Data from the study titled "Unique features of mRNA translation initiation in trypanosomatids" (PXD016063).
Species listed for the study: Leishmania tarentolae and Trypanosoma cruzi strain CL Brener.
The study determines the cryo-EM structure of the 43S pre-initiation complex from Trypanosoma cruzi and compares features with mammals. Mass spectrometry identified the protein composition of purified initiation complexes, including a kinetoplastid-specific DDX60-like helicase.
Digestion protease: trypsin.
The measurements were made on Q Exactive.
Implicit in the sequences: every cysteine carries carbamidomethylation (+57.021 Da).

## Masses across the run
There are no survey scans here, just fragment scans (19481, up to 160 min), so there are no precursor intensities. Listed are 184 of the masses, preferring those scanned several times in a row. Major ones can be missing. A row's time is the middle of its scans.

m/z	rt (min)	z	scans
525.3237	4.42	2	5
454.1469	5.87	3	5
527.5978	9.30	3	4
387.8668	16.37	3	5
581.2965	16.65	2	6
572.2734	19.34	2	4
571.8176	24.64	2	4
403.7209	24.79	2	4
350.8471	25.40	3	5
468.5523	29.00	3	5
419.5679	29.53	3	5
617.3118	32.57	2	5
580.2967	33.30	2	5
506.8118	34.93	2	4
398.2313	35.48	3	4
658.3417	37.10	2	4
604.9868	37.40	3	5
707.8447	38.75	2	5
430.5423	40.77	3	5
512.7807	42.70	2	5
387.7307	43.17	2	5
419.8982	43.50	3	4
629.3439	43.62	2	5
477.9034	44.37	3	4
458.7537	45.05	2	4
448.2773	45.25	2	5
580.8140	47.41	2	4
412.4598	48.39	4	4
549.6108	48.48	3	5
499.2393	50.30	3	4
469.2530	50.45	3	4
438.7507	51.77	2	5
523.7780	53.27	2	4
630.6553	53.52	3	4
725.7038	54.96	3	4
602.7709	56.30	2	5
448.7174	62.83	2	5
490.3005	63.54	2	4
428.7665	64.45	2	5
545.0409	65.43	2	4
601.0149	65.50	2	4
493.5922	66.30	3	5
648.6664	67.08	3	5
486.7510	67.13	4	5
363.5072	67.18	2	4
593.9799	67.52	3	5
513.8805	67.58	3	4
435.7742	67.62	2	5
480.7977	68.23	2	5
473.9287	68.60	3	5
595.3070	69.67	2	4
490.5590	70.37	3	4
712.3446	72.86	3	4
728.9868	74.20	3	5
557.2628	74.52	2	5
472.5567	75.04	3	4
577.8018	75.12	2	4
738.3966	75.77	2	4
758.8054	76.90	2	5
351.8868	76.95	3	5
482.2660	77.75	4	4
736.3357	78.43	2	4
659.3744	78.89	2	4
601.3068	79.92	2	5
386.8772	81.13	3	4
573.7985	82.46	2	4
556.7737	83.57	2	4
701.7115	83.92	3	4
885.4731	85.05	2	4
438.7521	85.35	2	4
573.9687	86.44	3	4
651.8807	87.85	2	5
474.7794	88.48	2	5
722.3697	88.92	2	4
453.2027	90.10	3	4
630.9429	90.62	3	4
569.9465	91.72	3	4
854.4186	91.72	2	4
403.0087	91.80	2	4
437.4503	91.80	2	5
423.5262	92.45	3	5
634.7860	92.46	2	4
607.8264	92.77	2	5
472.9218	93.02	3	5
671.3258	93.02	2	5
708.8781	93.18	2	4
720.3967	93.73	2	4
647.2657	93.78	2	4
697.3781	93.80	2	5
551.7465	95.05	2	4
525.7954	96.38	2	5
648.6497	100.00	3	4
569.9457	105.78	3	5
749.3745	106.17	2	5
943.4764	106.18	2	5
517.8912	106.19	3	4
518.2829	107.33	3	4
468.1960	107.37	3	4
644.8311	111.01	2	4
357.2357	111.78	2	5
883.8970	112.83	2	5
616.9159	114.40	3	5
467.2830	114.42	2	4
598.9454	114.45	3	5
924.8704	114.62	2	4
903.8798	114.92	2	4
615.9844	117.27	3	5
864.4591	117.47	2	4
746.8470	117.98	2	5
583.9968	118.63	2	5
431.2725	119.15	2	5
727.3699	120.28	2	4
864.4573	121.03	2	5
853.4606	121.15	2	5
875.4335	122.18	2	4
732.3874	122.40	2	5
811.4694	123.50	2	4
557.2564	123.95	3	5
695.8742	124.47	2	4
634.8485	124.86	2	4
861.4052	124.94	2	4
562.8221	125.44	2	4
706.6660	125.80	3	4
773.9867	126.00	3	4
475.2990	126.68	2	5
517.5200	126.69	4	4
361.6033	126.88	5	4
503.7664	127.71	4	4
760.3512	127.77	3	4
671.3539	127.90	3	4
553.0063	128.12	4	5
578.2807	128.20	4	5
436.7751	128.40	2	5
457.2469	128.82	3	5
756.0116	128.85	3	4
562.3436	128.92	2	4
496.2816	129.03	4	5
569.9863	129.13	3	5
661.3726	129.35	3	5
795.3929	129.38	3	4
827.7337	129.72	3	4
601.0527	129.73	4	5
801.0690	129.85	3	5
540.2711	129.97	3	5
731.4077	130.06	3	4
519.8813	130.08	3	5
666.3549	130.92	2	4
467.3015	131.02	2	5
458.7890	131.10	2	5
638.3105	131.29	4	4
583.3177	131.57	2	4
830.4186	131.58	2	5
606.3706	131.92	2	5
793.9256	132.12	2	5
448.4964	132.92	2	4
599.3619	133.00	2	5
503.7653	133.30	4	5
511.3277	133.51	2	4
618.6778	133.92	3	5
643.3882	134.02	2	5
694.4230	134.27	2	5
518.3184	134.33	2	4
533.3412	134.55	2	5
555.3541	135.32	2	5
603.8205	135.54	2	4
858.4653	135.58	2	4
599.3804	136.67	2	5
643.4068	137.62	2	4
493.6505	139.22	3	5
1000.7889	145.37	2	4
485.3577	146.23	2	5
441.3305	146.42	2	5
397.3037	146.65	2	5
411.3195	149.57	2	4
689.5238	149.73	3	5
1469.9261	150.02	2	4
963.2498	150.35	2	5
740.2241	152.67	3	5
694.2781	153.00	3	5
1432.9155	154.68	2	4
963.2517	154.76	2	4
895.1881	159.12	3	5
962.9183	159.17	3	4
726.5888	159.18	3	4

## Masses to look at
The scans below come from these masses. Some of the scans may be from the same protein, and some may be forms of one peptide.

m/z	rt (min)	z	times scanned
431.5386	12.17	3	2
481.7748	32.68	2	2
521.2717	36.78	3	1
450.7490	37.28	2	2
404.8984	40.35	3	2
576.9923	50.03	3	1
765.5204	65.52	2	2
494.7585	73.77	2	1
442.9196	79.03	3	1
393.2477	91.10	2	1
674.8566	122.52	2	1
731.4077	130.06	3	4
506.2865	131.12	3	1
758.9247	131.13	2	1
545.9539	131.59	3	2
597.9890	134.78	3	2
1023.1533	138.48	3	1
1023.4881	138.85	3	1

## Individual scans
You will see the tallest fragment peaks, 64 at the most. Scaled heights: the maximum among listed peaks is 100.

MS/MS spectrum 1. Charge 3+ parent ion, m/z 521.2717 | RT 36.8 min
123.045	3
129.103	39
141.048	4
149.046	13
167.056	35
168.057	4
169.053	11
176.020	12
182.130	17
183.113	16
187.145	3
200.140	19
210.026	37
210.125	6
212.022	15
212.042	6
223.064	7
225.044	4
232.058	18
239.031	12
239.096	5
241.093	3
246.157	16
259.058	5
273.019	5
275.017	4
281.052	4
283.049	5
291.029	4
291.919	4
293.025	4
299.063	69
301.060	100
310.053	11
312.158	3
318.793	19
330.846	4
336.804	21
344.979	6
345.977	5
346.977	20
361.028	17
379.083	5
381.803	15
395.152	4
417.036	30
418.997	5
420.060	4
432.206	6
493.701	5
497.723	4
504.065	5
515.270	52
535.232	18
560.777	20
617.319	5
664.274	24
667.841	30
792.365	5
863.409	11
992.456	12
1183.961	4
Peptide: QVTLKEAKECEAR
P(correct): 0.99
Next best: n/a
From: Elongation initiation factor 2 alpha subunit, putative (Tc00.1047053508153.730, Q4E620, Trypanosoma cruzi)
Fragment ions: {"a2": 200.140, "b2-H2O": 210.125, "y2": 246.157, "b3-NH3": 312.158, "y7^2": 432.206, "precursor-H2O^3": 515.270, "y4": 535.232, "y9^2": 560.777, "y10^2": 617.319, "y5": 664.274, "y11^2": 667.841, "y6": 792.365, "y7": 863.409, "y8": 992.456}

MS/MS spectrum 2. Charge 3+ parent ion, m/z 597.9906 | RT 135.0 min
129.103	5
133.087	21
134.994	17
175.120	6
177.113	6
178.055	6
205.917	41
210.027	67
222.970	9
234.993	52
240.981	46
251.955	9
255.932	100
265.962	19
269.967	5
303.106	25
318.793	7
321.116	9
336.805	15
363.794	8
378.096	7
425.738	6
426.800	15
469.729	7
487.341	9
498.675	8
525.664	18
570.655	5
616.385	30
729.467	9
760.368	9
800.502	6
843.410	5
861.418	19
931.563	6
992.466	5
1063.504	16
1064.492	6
Peptide: MRETIETMAIEIAKR
P(correct): 0.90
Next best: n/a
From: Elongation initiation factor 2 alpha subunit, putative (Tc00.1047053508153.730, Q4E620, Trypanosoma cruzi)
Fragment ions: {"y1": 175.120, "y4": 487.341, "y5": 616.385, "y6": 729.467, "b6": 760.368, "y7": 800.502, "b7-H2O": 843.410, "b7": 861.418, "y8": 931.563, "b8": 992.466, "b9": 1063.504}

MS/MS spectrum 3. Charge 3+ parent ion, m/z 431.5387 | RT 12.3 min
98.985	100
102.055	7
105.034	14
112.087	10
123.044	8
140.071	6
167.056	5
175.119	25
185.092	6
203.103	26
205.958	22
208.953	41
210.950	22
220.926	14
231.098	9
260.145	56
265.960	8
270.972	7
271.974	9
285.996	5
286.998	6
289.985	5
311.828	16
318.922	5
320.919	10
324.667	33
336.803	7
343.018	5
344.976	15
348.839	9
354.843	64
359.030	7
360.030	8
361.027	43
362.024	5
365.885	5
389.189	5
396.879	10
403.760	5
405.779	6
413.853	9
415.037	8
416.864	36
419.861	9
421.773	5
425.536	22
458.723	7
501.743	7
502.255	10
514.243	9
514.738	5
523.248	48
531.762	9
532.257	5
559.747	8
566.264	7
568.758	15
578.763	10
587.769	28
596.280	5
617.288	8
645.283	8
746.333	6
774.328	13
Peptide: TEEREEGMRR
P(correct): 0.99
Next best: n/a
From: Elongation initiation factor 2 alpha subunit, putative (Tc00.1047053508153.730, Q4E620, Trypanosoma cruzi)
Fragment ions: {"E immonium": 102.055, "R-NH3 immonium": 112.087, "y1": 175.119, "a2": 203.103, "b2": 231.098, "y4^2": 260.145, "y7^3": 311.828, "y5^2": 324.667, "y8^3": 354.843, "y6^2": 389.189, "precursor-H2O^3": 425.536, "y7-NH3^2": 458.723, "y4-NH3": 502.255, "y8-NH3^2": 523.248, "y8^2": 531.762, "b9^2": 559.747, "y9-NH3^2": 587.769, "y9^2": 596.280, "a5": 617.288, "b5": 645.283, "a6": 746.333, "b6": 774.328}

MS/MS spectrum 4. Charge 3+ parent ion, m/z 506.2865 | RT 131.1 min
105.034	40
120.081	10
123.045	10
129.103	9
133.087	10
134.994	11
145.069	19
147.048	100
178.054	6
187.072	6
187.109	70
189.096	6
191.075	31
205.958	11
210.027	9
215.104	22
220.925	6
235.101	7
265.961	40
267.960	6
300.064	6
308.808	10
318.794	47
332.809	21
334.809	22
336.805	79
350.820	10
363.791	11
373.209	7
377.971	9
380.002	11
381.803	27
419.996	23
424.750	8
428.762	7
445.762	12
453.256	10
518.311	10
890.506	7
Peptide: DVEGILGPLHLPEK
P(correct): 0.60
Next best: n/a
From: Elongation initiation factor 2 alpha subunit, putative (Tc00.1047053508153.730, Q4E620, Trypanosoma cruzi), if the peptide is right
Fragment ions: {"y1-H2O": 129.103, "y3^2": 187.109, "b2": 215.104, "y3": 373.209, "y8^2": 445.762, "y8": 890.506}

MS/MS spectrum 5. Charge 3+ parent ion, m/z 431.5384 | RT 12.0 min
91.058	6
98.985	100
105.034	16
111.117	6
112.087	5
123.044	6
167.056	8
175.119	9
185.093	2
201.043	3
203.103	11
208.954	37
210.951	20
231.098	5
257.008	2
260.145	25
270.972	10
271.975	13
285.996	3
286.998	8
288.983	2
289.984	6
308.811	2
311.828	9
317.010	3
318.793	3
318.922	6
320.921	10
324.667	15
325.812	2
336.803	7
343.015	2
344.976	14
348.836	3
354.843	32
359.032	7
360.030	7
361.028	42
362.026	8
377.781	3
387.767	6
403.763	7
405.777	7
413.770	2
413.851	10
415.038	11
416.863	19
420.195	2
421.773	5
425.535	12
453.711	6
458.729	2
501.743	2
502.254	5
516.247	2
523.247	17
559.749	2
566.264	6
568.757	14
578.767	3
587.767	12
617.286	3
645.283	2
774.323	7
The same precursor as scan 3 and at about the same time. The peaks in common include that scan's b5, b6, b9^2, y1, y4^2, y5^2, y7^3 and y8^3.
Peptide: TEEREEGMRR
P(correct): 0.98
Next best: n/a
From: Elongation initiation factor 2 alpha subunit, putative (Tc00.1047053508153.730, Q4E620, Trypanosoma cruzi)
Fragment ions: {"R-NH3 immonium": 112.087, "y1": 175.119, "a2": 203.103, "b2": 231.098, "y4^2": 260.145, "y7^3": 311.828, "y5^2": 324.667, "y8^3": 354.843, "precursor-H2O^3": 425.535, "y7-NH3^2": 458.729, "y4-NH3": 502.254, "b4": 516.247, "y8-NH3^2": 523.247, "b9^2": 559.749, "y9-NH3^2": 587.767, "a5": 617.286, "b5": 645.283, "b6": 774.323}

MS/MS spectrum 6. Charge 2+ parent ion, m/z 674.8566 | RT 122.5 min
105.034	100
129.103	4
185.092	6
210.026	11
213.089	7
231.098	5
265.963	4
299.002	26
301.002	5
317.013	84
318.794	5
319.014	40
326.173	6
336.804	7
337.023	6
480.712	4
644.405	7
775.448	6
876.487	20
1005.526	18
Peptide: ETIETMAIEIAK
P(correct): 0.90
Next best: n/a
From: Elongation initiation factor 2 alpha subunit, putative (Tc00.1047053508153.730, Q4E620, Trypanosoma cruzi)
Fragment ions: {"y1-H2O": 129.103, "b2-H2O": 213.089, "b2": 231.098, "b3-H2O": 326.173, "y6": 644.405, "y7": 775.448, "y8": 876.487, "y9": 1005.526}

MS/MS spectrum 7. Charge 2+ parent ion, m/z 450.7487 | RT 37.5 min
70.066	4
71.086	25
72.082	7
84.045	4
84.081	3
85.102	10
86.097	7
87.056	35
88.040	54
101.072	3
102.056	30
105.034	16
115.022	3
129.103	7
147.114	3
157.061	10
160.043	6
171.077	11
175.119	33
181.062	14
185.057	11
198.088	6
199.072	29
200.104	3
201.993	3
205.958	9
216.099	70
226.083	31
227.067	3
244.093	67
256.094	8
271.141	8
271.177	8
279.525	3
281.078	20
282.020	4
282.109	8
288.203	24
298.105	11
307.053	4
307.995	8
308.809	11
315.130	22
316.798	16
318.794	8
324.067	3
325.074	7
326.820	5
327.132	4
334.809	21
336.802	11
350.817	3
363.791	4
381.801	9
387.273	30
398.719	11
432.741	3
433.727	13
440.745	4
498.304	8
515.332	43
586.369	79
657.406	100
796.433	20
Peptide: NEAAQVIR
P(correct): 0.99
Next best: n/a
From: Elongation initiation factor 2 alpha subunit, putative (Tc00.1047053508153.730, Q4E620, Trypanosoma cruzi)
Fragment ions: {"V immonium": 72.082, "E-H2O immonium": 84.045, "L/I immonium": 86.097, "a1": 87.056, "Q immonium": 101.072, "E immonium": 102.056, "y1": 175.119, "int AQ": 200.104, "a2": 216.099, "b2-H2O": 226.083, "b2-NH3": 227.067, "b2": 244.093, "int AAQ": 271.141, "y2-NH3": 271.177, "y2": 288.203, "b3-NH3": 298.105, "b3": 315.130, "y3": 387.273, "y4-NH3": 498.304, "y4": 515.332, "y5": 586.369, "y6": 657.406}

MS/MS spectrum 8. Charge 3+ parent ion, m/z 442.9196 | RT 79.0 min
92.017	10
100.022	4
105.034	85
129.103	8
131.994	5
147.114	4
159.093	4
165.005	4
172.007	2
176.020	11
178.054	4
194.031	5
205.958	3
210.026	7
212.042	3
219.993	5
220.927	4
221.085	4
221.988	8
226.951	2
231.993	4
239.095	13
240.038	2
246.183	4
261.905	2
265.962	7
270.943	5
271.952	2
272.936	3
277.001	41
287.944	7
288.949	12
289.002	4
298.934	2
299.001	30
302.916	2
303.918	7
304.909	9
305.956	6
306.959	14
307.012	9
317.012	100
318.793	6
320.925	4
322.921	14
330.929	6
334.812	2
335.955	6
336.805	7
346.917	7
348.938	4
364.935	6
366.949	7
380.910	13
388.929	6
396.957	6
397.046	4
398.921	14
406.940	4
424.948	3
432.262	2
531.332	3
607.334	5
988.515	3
Peptide: LPKENDVVWVK
P(correct): 0.90
Next best: n/a
From: Elongation initiation factor 2 alpha subunit, putative (Tc00.1047053508153.730, Q4E620, Trypanosoma cruzi)
Fragment ions: {"y1-H2O": 129.103, "y1": 147.114, "W immonium": 159.093, "y2": 246.183, "y3": 432.262, "y4": 531.332, "y10^2": 607.334, "y8": 988.515}

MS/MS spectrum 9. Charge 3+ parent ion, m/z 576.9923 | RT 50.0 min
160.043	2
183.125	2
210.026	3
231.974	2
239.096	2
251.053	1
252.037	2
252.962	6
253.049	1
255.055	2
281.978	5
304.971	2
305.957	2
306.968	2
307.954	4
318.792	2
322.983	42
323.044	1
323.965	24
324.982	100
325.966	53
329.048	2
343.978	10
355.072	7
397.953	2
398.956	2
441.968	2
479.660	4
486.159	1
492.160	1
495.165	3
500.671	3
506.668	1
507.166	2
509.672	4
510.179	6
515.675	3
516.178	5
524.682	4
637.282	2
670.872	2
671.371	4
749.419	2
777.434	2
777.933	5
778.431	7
Peptide: not identified

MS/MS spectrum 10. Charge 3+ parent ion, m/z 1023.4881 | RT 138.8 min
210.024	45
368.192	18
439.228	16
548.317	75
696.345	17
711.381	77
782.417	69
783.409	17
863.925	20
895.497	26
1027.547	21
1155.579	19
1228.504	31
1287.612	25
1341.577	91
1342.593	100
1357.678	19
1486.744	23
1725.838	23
Peptide: SIVCHVADECGIPAAQAMEMIAYPLYR picked at isotope +3
P(correct): 0.85
Next best: n/a
From: Elongation initiation factor 2 alpha subunit, putative (Tc00.1047053508153.730, Q4E620, Trypanosoma cruzi)
Fragment ions: {"int PAAQ": 368.192, "int PAAQA": 439.228, "y4": 548.317, "b6": 696.345, "y5": 711.381, "y6": 782.417, "y7": 895.497, "y9": 1155.579, "b11": 1228.504, "b12": 1341.577, "y11": 1357.678}

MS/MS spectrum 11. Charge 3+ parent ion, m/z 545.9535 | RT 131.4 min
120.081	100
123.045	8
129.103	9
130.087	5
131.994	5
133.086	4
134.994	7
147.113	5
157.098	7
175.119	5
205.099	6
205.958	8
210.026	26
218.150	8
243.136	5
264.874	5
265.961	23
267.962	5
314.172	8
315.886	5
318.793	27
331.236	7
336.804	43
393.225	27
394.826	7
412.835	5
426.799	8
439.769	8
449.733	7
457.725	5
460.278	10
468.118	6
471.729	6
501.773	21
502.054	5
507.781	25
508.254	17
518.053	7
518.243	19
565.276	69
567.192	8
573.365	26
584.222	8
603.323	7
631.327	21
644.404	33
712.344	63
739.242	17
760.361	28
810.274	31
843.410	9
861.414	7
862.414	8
Relative to scan 2, the neutral mass is about 156.11 Da lighter. Recurring here: scan 2's b6 and b7. Moved by the same mass: scan 2's y4 to 331.236 (y3 here), y5 to 460.278 (y4 here), y6 to 573.365 (y5 here), y7 to 644.404 (y6 here).
Peptide: MRETIETMAIEIAK
P(correct): 0.99
Next best: n/a
From: Elongation initiation factor 2 alpha subunit, putative (Tc00.1047053508153.730, Q4E620, Trypanosoma cruzi)
Fragment ions: {"y1-H2O": 129.103, "y1-NH3": 130.087, "y1": 147.113, "y2": 218.150, "int AIE": 314.172, "y3": 331.236, "y4": 460.278, "b4": 518.243, "y5": 573.365, "b5": 631.327, "y6": 644.404, "b6": 760.361, "b7-H2O": 843.410, "b7": 861.414}

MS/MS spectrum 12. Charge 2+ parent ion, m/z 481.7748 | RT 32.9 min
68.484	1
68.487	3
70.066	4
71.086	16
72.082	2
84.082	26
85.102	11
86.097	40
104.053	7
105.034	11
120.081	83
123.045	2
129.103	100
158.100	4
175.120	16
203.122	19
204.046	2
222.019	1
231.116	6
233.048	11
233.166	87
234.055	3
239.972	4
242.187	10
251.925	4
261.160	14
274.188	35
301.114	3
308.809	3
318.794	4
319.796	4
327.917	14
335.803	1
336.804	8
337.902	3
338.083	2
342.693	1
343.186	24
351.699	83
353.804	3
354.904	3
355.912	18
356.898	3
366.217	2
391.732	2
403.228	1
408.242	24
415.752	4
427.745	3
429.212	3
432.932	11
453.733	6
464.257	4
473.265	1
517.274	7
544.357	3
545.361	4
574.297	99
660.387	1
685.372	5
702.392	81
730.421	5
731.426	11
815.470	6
Peptide: FLKGNEVR
P(correct): 0.99
Next best: n/a
From: Elongation initiation factor 2 alpha subunit, putative (Tc00.1047053508153.730, Q4E620, Trypanosoma cruzi)
Fragment ions: {"V immonium": 72.082, "K-NH3 immonium": 84.082, "L/I immonium": 86.097, "F immonium": 120.081, "y1": 175.120, "a2": 233.166, "int LK": 242.187, "b2": 261.160, "y2": 274.188, "int GNE": 301.114, "y6-H2O^2": 342.693, "y6-NH3^2": 343.186, "y6^2": 351.699, "y3": 403.228, "y7^2": 408.242, "int KGNE": 429.212, "precursor-NH3^2": 473.265, "y4": 517.274, "y5": 574.297, "y6": 702.392, "y7": 815.470}

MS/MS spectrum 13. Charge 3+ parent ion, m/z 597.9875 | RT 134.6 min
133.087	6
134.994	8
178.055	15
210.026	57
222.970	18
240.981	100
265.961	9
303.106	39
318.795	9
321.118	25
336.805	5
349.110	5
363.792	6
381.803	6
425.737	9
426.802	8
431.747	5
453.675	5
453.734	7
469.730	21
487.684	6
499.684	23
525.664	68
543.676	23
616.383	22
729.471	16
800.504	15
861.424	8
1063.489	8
The same precursor as scan 2 and at about the same time. Recurring here: scan 2's b7, b9, y5, y6 and y7.
Peptide: MRETIETMAIEIAKR
P(correct): 0.90
Next best: n/a
From: Elongation initiation factor 2 alpha subunit, putative (Tc00.1047053508153.730, Q4E620, Trypanosoma cruzi)
Fragment ions: {"y5": 616.383, "y6": 729.471, "y7": 800.504, "b7": 861.424, "b9": 1063.489}

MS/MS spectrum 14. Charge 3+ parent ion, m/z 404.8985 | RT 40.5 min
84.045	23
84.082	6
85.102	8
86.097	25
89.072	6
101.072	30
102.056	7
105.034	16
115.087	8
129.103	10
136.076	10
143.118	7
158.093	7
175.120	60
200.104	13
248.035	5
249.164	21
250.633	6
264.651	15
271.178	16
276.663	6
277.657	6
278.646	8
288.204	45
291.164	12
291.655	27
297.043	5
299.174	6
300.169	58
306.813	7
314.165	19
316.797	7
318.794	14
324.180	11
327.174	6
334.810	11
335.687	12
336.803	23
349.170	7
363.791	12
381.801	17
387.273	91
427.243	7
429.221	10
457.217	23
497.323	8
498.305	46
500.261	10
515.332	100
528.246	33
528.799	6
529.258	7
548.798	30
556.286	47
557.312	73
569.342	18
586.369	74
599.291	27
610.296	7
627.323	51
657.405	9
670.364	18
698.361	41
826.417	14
Compared with scan 7, this peptide measures about 312.19 Da heavier. The peaks in common include scan 7's y1, y2, y3, y4, y5 and y6. Moved by the same mass: scan 7's b2 to 556.286 (b5 here), b3 to 627.323 (b6 here).
Peptide: VGRNEAAQVIR
P(correct): 0.99
Next best: n/a
From: Elongation initiation factor 2 alpha subunit, putative (Tc00.1047053508153.730, Q4E620, Trypanosoma cruzi)
Fragment ions: {"E-H2O immonium": 84.045, "L/I immonium": 86.097, "Q immonium": 101.072, "E immonium": 102.056, "a2": 129.103, "y1-NH3": 158.093, "y1": 175.120, "int AQ": 200.104, "y2-NH3": 271.178, "b5^2": 278.646, "y2": 288.204, "int AQV": 299.174, "b6^2": 314.165, "y3": 387.273, "b4": 427.243, "int GRNE": 457.217, "y4-H2O": 497.323, "y4-NH3": 498.305, "y4": 515.332, "y9^2": 528.799, "y10-NH3^2": 548.798, "b5": 556.286, "y10^2": 557.312, "y5-NH3": 569.342, "y5": 586.369, "b6-NH3": 610.296, "b6": 627.323, "y6": 657.405, "a7": 670.364, "b7": 698.361, "b8": 826.417}

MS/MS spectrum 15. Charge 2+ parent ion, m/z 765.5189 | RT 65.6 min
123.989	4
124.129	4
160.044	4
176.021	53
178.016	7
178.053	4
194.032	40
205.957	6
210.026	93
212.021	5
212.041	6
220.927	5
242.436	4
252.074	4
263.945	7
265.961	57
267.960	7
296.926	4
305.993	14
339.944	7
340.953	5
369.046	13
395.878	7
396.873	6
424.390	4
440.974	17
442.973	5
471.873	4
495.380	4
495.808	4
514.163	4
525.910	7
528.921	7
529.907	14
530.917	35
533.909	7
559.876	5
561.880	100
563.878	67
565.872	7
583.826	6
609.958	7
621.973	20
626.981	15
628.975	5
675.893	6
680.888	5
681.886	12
Peptide: unassigned

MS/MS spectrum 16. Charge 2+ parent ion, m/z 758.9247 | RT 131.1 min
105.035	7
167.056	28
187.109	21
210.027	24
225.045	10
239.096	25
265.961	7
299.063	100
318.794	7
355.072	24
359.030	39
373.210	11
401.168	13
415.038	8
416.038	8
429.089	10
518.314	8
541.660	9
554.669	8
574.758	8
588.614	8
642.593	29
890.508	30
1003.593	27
Peptide: DVEGILGPLHLPEK
P(correct): 0.90
Next best: n/a
From: Elongation initiation factor 2 alpha subunit, putative (Tc00.1047053508153.730, Q4E620, Trypanosoma cruzi)
Fragment ions: {"a2": 187.109, "y3": 373.210, "b4": 401.168, "y8": 890.508, "y9": 1003.593}

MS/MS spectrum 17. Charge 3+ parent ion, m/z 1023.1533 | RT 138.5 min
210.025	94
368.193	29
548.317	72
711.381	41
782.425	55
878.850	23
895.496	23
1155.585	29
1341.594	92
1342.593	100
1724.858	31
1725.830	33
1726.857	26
Peptide: SIVCHVADECGIPAAQAMEMIAYPLYR picked at isotope +2
P(correct): 0.60
Next best: n/a
From: Elongation initiation factor 2 alpha subunit, putative (Tc00.1047053508153.730, Q4E620, Trypanosoma cruzi), if the peptide is right
Fragment ions: {"int PAAQ": 368.193, "y4": 548.317, "y5": 711.381, "y6": 782.425, "y7": 895.496, "y9": 1155.585, "b12": 1341.594, "b12+i": 1342.593, "y15": 1724.858}

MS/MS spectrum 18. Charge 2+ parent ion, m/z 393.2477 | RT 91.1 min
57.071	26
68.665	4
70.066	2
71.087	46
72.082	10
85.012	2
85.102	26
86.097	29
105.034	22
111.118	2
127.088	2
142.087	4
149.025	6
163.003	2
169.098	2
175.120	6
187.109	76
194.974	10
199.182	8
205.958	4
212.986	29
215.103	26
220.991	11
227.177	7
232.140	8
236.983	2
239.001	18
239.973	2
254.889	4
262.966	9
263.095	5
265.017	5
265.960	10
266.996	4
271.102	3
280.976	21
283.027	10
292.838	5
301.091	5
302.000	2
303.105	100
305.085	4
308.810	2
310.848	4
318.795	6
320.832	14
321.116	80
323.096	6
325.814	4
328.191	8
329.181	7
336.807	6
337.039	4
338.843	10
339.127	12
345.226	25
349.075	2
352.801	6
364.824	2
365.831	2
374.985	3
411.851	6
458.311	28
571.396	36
Peptide: DVLLLGR
P(correct): 0.60
Next best: n/a
From: Elongation initiation factor 2 alpha subunit, putative (Tc00.1047053508153.730, Q4E620, Trypanosoma cruzi), if the peptide is right
Fragment ions: {"V immonium": 72.082, "L/I immonium": 86.097, "y1": 175.120, "a2": 187.109, "b2": 215.103, "y2": 232.140, "b3": 328.191, "y3": 345.226, "y4": 458.311, "y5": 571.396}

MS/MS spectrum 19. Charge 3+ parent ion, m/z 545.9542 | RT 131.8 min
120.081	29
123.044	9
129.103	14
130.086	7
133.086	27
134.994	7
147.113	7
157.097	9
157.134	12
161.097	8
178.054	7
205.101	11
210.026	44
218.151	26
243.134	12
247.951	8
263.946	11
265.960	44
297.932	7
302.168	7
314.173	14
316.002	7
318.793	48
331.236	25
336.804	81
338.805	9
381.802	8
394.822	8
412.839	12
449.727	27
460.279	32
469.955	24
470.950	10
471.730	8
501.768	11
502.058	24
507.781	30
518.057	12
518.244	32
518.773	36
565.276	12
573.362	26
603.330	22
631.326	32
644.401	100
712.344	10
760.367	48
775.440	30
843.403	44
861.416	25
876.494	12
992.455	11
The same precursor as scan 11 and at about the same time. Recurring here: scan 11's b6, b7, y1, y2, y3, y4, y5 and y6.
Peptide: MRETIETMAIEIAK
P(correct): 0.99
Next best: n/a
From: Elongation initiation factor 2 alpha subunit, putative (Tc00.1047053508153.730, Q4E620, Trypanosoma cruzi)
Fragment ions: {"y1-H2O": 129.103, "y1-NH3": 130.086, "y1": 147.113, "y2": 218.151, "int IE": 243.134, "int AIE": 314.173, "y3": 331.236, "y4": 460.279, "b4": 518.244, "y5": 573.362, "a5": 603.330, "b5": 631.326, "y6": 644.401, "b6": 760.367, "y7": 775.440, "b7-H2O": 843.403, "b7": 861.416, "y8": 876.494, "b8": 992.455}

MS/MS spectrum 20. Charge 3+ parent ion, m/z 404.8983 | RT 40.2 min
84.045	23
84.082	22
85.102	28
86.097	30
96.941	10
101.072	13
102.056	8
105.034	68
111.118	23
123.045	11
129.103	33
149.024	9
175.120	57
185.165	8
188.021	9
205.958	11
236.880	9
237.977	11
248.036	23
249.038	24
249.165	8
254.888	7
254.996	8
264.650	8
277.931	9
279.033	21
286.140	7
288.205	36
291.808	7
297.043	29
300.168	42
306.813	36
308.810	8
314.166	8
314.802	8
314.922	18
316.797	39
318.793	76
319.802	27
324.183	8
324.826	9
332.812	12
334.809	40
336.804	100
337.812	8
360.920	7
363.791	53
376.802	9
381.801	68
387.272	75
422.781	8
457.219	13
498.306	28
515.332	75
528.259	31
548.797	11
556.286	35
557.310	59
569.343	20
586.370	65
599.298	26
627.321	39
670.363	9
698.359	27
Same precursor as scan 14 and at about the same time. The peaks in common include that scan's b6^2, b7, y1, y2, y3, y4, y5 and y10^2.
Peptide: VGRNEAAQVIR
P(correct): 0.99
Next best: n/a
From: Elongation initiation factor 2 alpha subunit, putative (Tc00.1047053508153.730, Q4E620, Trypanosoma cruzi)
Fragment ions: {"E-H2O immonium": 84.045, "L/I immonium": 86.097, "Q immonium": 101.072, "E immonium": 102.056, "a2": 129.103, "y1": 175.120, "y2": 288.205, "b6^2": 314.166, "y3": 387.272, "int GRNE": 457.219, "y4-NH3": 498.306, "y4": 515.332, "y10-NH3^2": 548.797, "b5": 556.286, "y10^2": 557.310, "y5-NH3": 569.343, "y5": 586.370, "b6": 627.321, "a7": 670.363, "b7": 698.359}

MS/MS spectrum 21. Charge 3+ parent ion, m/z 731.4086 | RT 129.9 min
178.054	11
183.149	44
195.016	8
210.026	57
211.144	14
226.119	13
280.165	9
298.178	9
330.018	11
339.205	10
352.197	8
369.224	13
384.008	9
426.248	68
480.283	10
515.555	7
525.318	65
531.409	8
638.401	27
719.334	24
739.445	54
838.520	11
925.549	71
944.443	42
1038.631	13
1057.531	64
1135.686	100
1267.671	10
Peptide: FKADQEPQIPISVTIVGPPR
P(correct): 0.99
Next best: n/a
From: Elongation initiation factor 2 alpha subunit, putative (Tc00.1047053508153.730, Q4E620, Trypanosoma cruzi)
Fragment ions: {"int IP-CO": 183.149, "int IP": 211.144, "int PQ": 226.119, "int PIS-H2O": 280.165, "int PIS": 298.178, "int PQI": 339.205, "y3-NH3": 352.197, "y3": 369.224, "y4": 426.248, "y5": 525.318, "y6": 638.401, "b6": 719.334, "y7": 739.445, "y8": 838.520, "y9": 925.549, "b8": 944.443, "y10": 1038.631, "b9": 1057.531, "y11": 1135.686, "b11": 1267.671}

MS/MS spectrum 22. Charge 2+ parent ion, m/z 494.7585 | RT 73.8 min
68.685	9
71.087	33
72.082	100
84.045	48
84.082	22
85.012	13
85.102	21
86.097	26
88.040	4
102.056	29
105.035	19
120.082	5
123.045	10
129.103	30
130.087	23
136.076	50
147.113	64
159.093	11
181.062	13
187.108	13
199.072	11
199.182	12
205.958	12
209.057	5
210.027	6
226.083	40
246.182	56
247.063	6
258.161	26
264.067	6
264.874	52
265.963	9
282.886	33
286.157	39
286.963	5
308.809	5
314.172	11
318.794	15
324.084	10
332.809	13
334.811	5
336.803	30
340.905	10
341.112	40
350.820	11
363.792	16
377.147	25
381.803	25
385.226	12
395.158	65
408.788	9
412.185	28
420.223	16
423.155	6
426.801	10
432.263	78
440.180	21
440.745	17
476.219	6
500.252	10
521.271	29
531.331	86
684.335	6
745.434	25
Against scan 8, this peptide measures about 338.23 Da lighter. Recurring here: scan 8's y1, y2, y3 and y4.
Peptide: ENDVVWVK
P(correct): 0.99
Next best: n/a
From: Elongation initiation factor 2 alpha subunit, putative (Tc00.1047053508153.730, Q4E620, Trypanosoma cruzi)
Fragment ions: {"V immonium": 72.082, "E-H2O immonium": 84.045, "K-NH3 immonium": 84.082, "D immonium": 88.040, "a1": 102.056, "y1-H2O": 129.103, "y1-NH3": 130.087, "y1": 147.113, "W immonium": 159.093, "b2-H2O": 226.083, "y2": 246.182, "int DVV": 314.172, "b3-H2O": 341.112, "int VVW": 385.226, "y3": 432.263, "b4-H2O": 440.180, "int DVVW": 500.252, "y4": 531.331, "y6": 745.434}

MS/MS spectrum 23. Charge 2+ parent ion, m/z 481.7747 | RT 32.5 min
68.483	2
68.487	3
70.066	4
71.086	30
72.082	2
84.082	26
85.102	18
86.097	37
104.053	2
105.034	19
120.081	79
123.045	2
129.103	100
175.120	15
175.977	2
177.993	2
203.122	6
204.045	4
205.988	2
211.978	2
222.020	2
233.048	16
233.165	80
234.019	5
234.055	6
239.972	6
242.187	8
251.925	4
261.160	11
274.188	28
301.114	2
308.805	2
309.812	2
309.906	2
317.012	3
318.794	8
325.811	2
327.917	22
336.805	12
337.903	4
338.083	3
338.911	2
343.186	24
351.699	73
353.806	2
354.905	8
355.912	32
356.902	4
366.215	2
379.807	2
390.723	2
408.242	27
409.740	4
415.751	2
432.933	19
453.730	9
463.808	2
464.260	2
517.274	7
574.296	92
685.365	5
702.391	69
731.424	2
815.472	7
The same precursor as scan 12 and at about the same time. The peaks in common include that scan's y1, y2, y4, y5, y6, y6^2, y7 and y7^2.
Peptide: FLKGNEVR
P(correct): 0.99
Next best: n/a
From: Elongation initiation factor 2 alpha subunit, putative (Tc00.1047053508153.730, Q4E620, Trypanosoma cruzi)
Fragment ions: {"V immonium": 72.082, "K-NH3 immonium": 84.082, "L/I immonium": 86.097, "F immonium": 120.081, "y1": 175.120, "a2": 233.165, "int LK": 242.187, "b2": 261.160, "y2": 274.188, "int GNE": 301.114, "y6-NH3^2": 343.186, "y6^2": 351.699, "y7^2": 408.242, "y4": 517.274, "y5": 574.296, "y6-NH3": 685.365, "y6": 702.391, "y7": 815.472}

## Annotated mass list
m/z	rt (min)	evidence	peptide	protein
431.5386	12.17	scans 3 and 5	TEEREEGMRR	Elongation initiation factor 2 alpha subunit, putative (Q4E620)
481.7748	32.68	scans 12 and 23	FLKGNEVR	Elongation initiation factor 2 alpha subunit, putative (Q4E620)
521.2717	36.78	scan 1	QVTLKEAKECEAR	Elongation initiation factor 2 alpha subunit, putative (Q4E620)
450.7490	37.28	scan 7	NEAAQVIR	Elongation initiation factor 2 alpha subunit, putative (Q4E620)
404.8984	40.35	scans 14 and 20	VGRNEAAQVIR	Elongation initiation factor 2 alpha subunit, putative (Q4E620)
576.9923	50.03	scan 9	unlabelled	-
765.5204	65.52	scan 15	unlabelled	-
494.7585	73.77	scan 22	ENDVVWVK	Elongation initiation factor 2 alpha subunit, putative (Q4E620)
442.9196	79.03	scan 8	LPKENDVVWVK	Elongation initiation factor 2 alpha subunit, putative (Q4E620)
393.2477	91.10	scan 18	DVLLLGR (uncertain)	Elongation initiation factor 2 alpha subunit, putative (Q4E620), if the peptide is right
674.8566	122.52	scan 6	ETIETMAIEIAK	Elongation initiation factor 2 alpha subunit, putative (Q4E620)
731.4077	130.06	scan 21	FKADQEPQIPISVTIVGPPR	Elongation initiation factor 2 alpha subunit, putative (Q4E620)
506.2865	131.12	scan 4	DVEGILGPLHLPEK (uncertain)	Elongation initiation factor 2 alpha subunit, putative (Q4E620), if the peptide is right
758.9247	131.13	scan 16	DVEGILGPLHLPEK	Elongation initiation factor 2 alpha subunit, putative (Q4E620)
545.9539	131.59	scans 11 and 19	MRETIETMAIEIAK	Elongation initiation factor 2 alpha subunit, putative (Q4E620)
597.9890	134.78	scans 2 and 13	MRETIETMAIEIAKR	Elongation initiation factor 2 alpha subunit, putative (Q4E620)
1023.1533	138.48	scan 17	SIVCHVADECGIPAAQAMEMIAYPLYR picked at isotope +2 (uncertain)	Elongation initiation factor 2 alpha subunit, putative (Q4E620), if the peptide is right
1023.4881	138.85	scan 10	SIVCHVADECGIPAAQAMEMIAYPLYR picked at isotope +3	Elongation initiation factor 2 alpha subunit, putative (Q4E620)

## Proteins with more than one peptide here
- Scans 1, 2, 3, 5, 6, 7, 8, 10, 11, 12, 13, 14, 16, 19, 20, 21, 22 and 23: 13 peptides of Elongation initiation factor 2 alpha subunit, putative (Tc00.1047053508153.730, Q4E620, Trypanosoma cruzi). These scans cover residues 131-141, 183-193, 207-254, 273-286, 333-352 and 359-383 of its 418 residues. Scans 4, 17 and 18 may belong here too.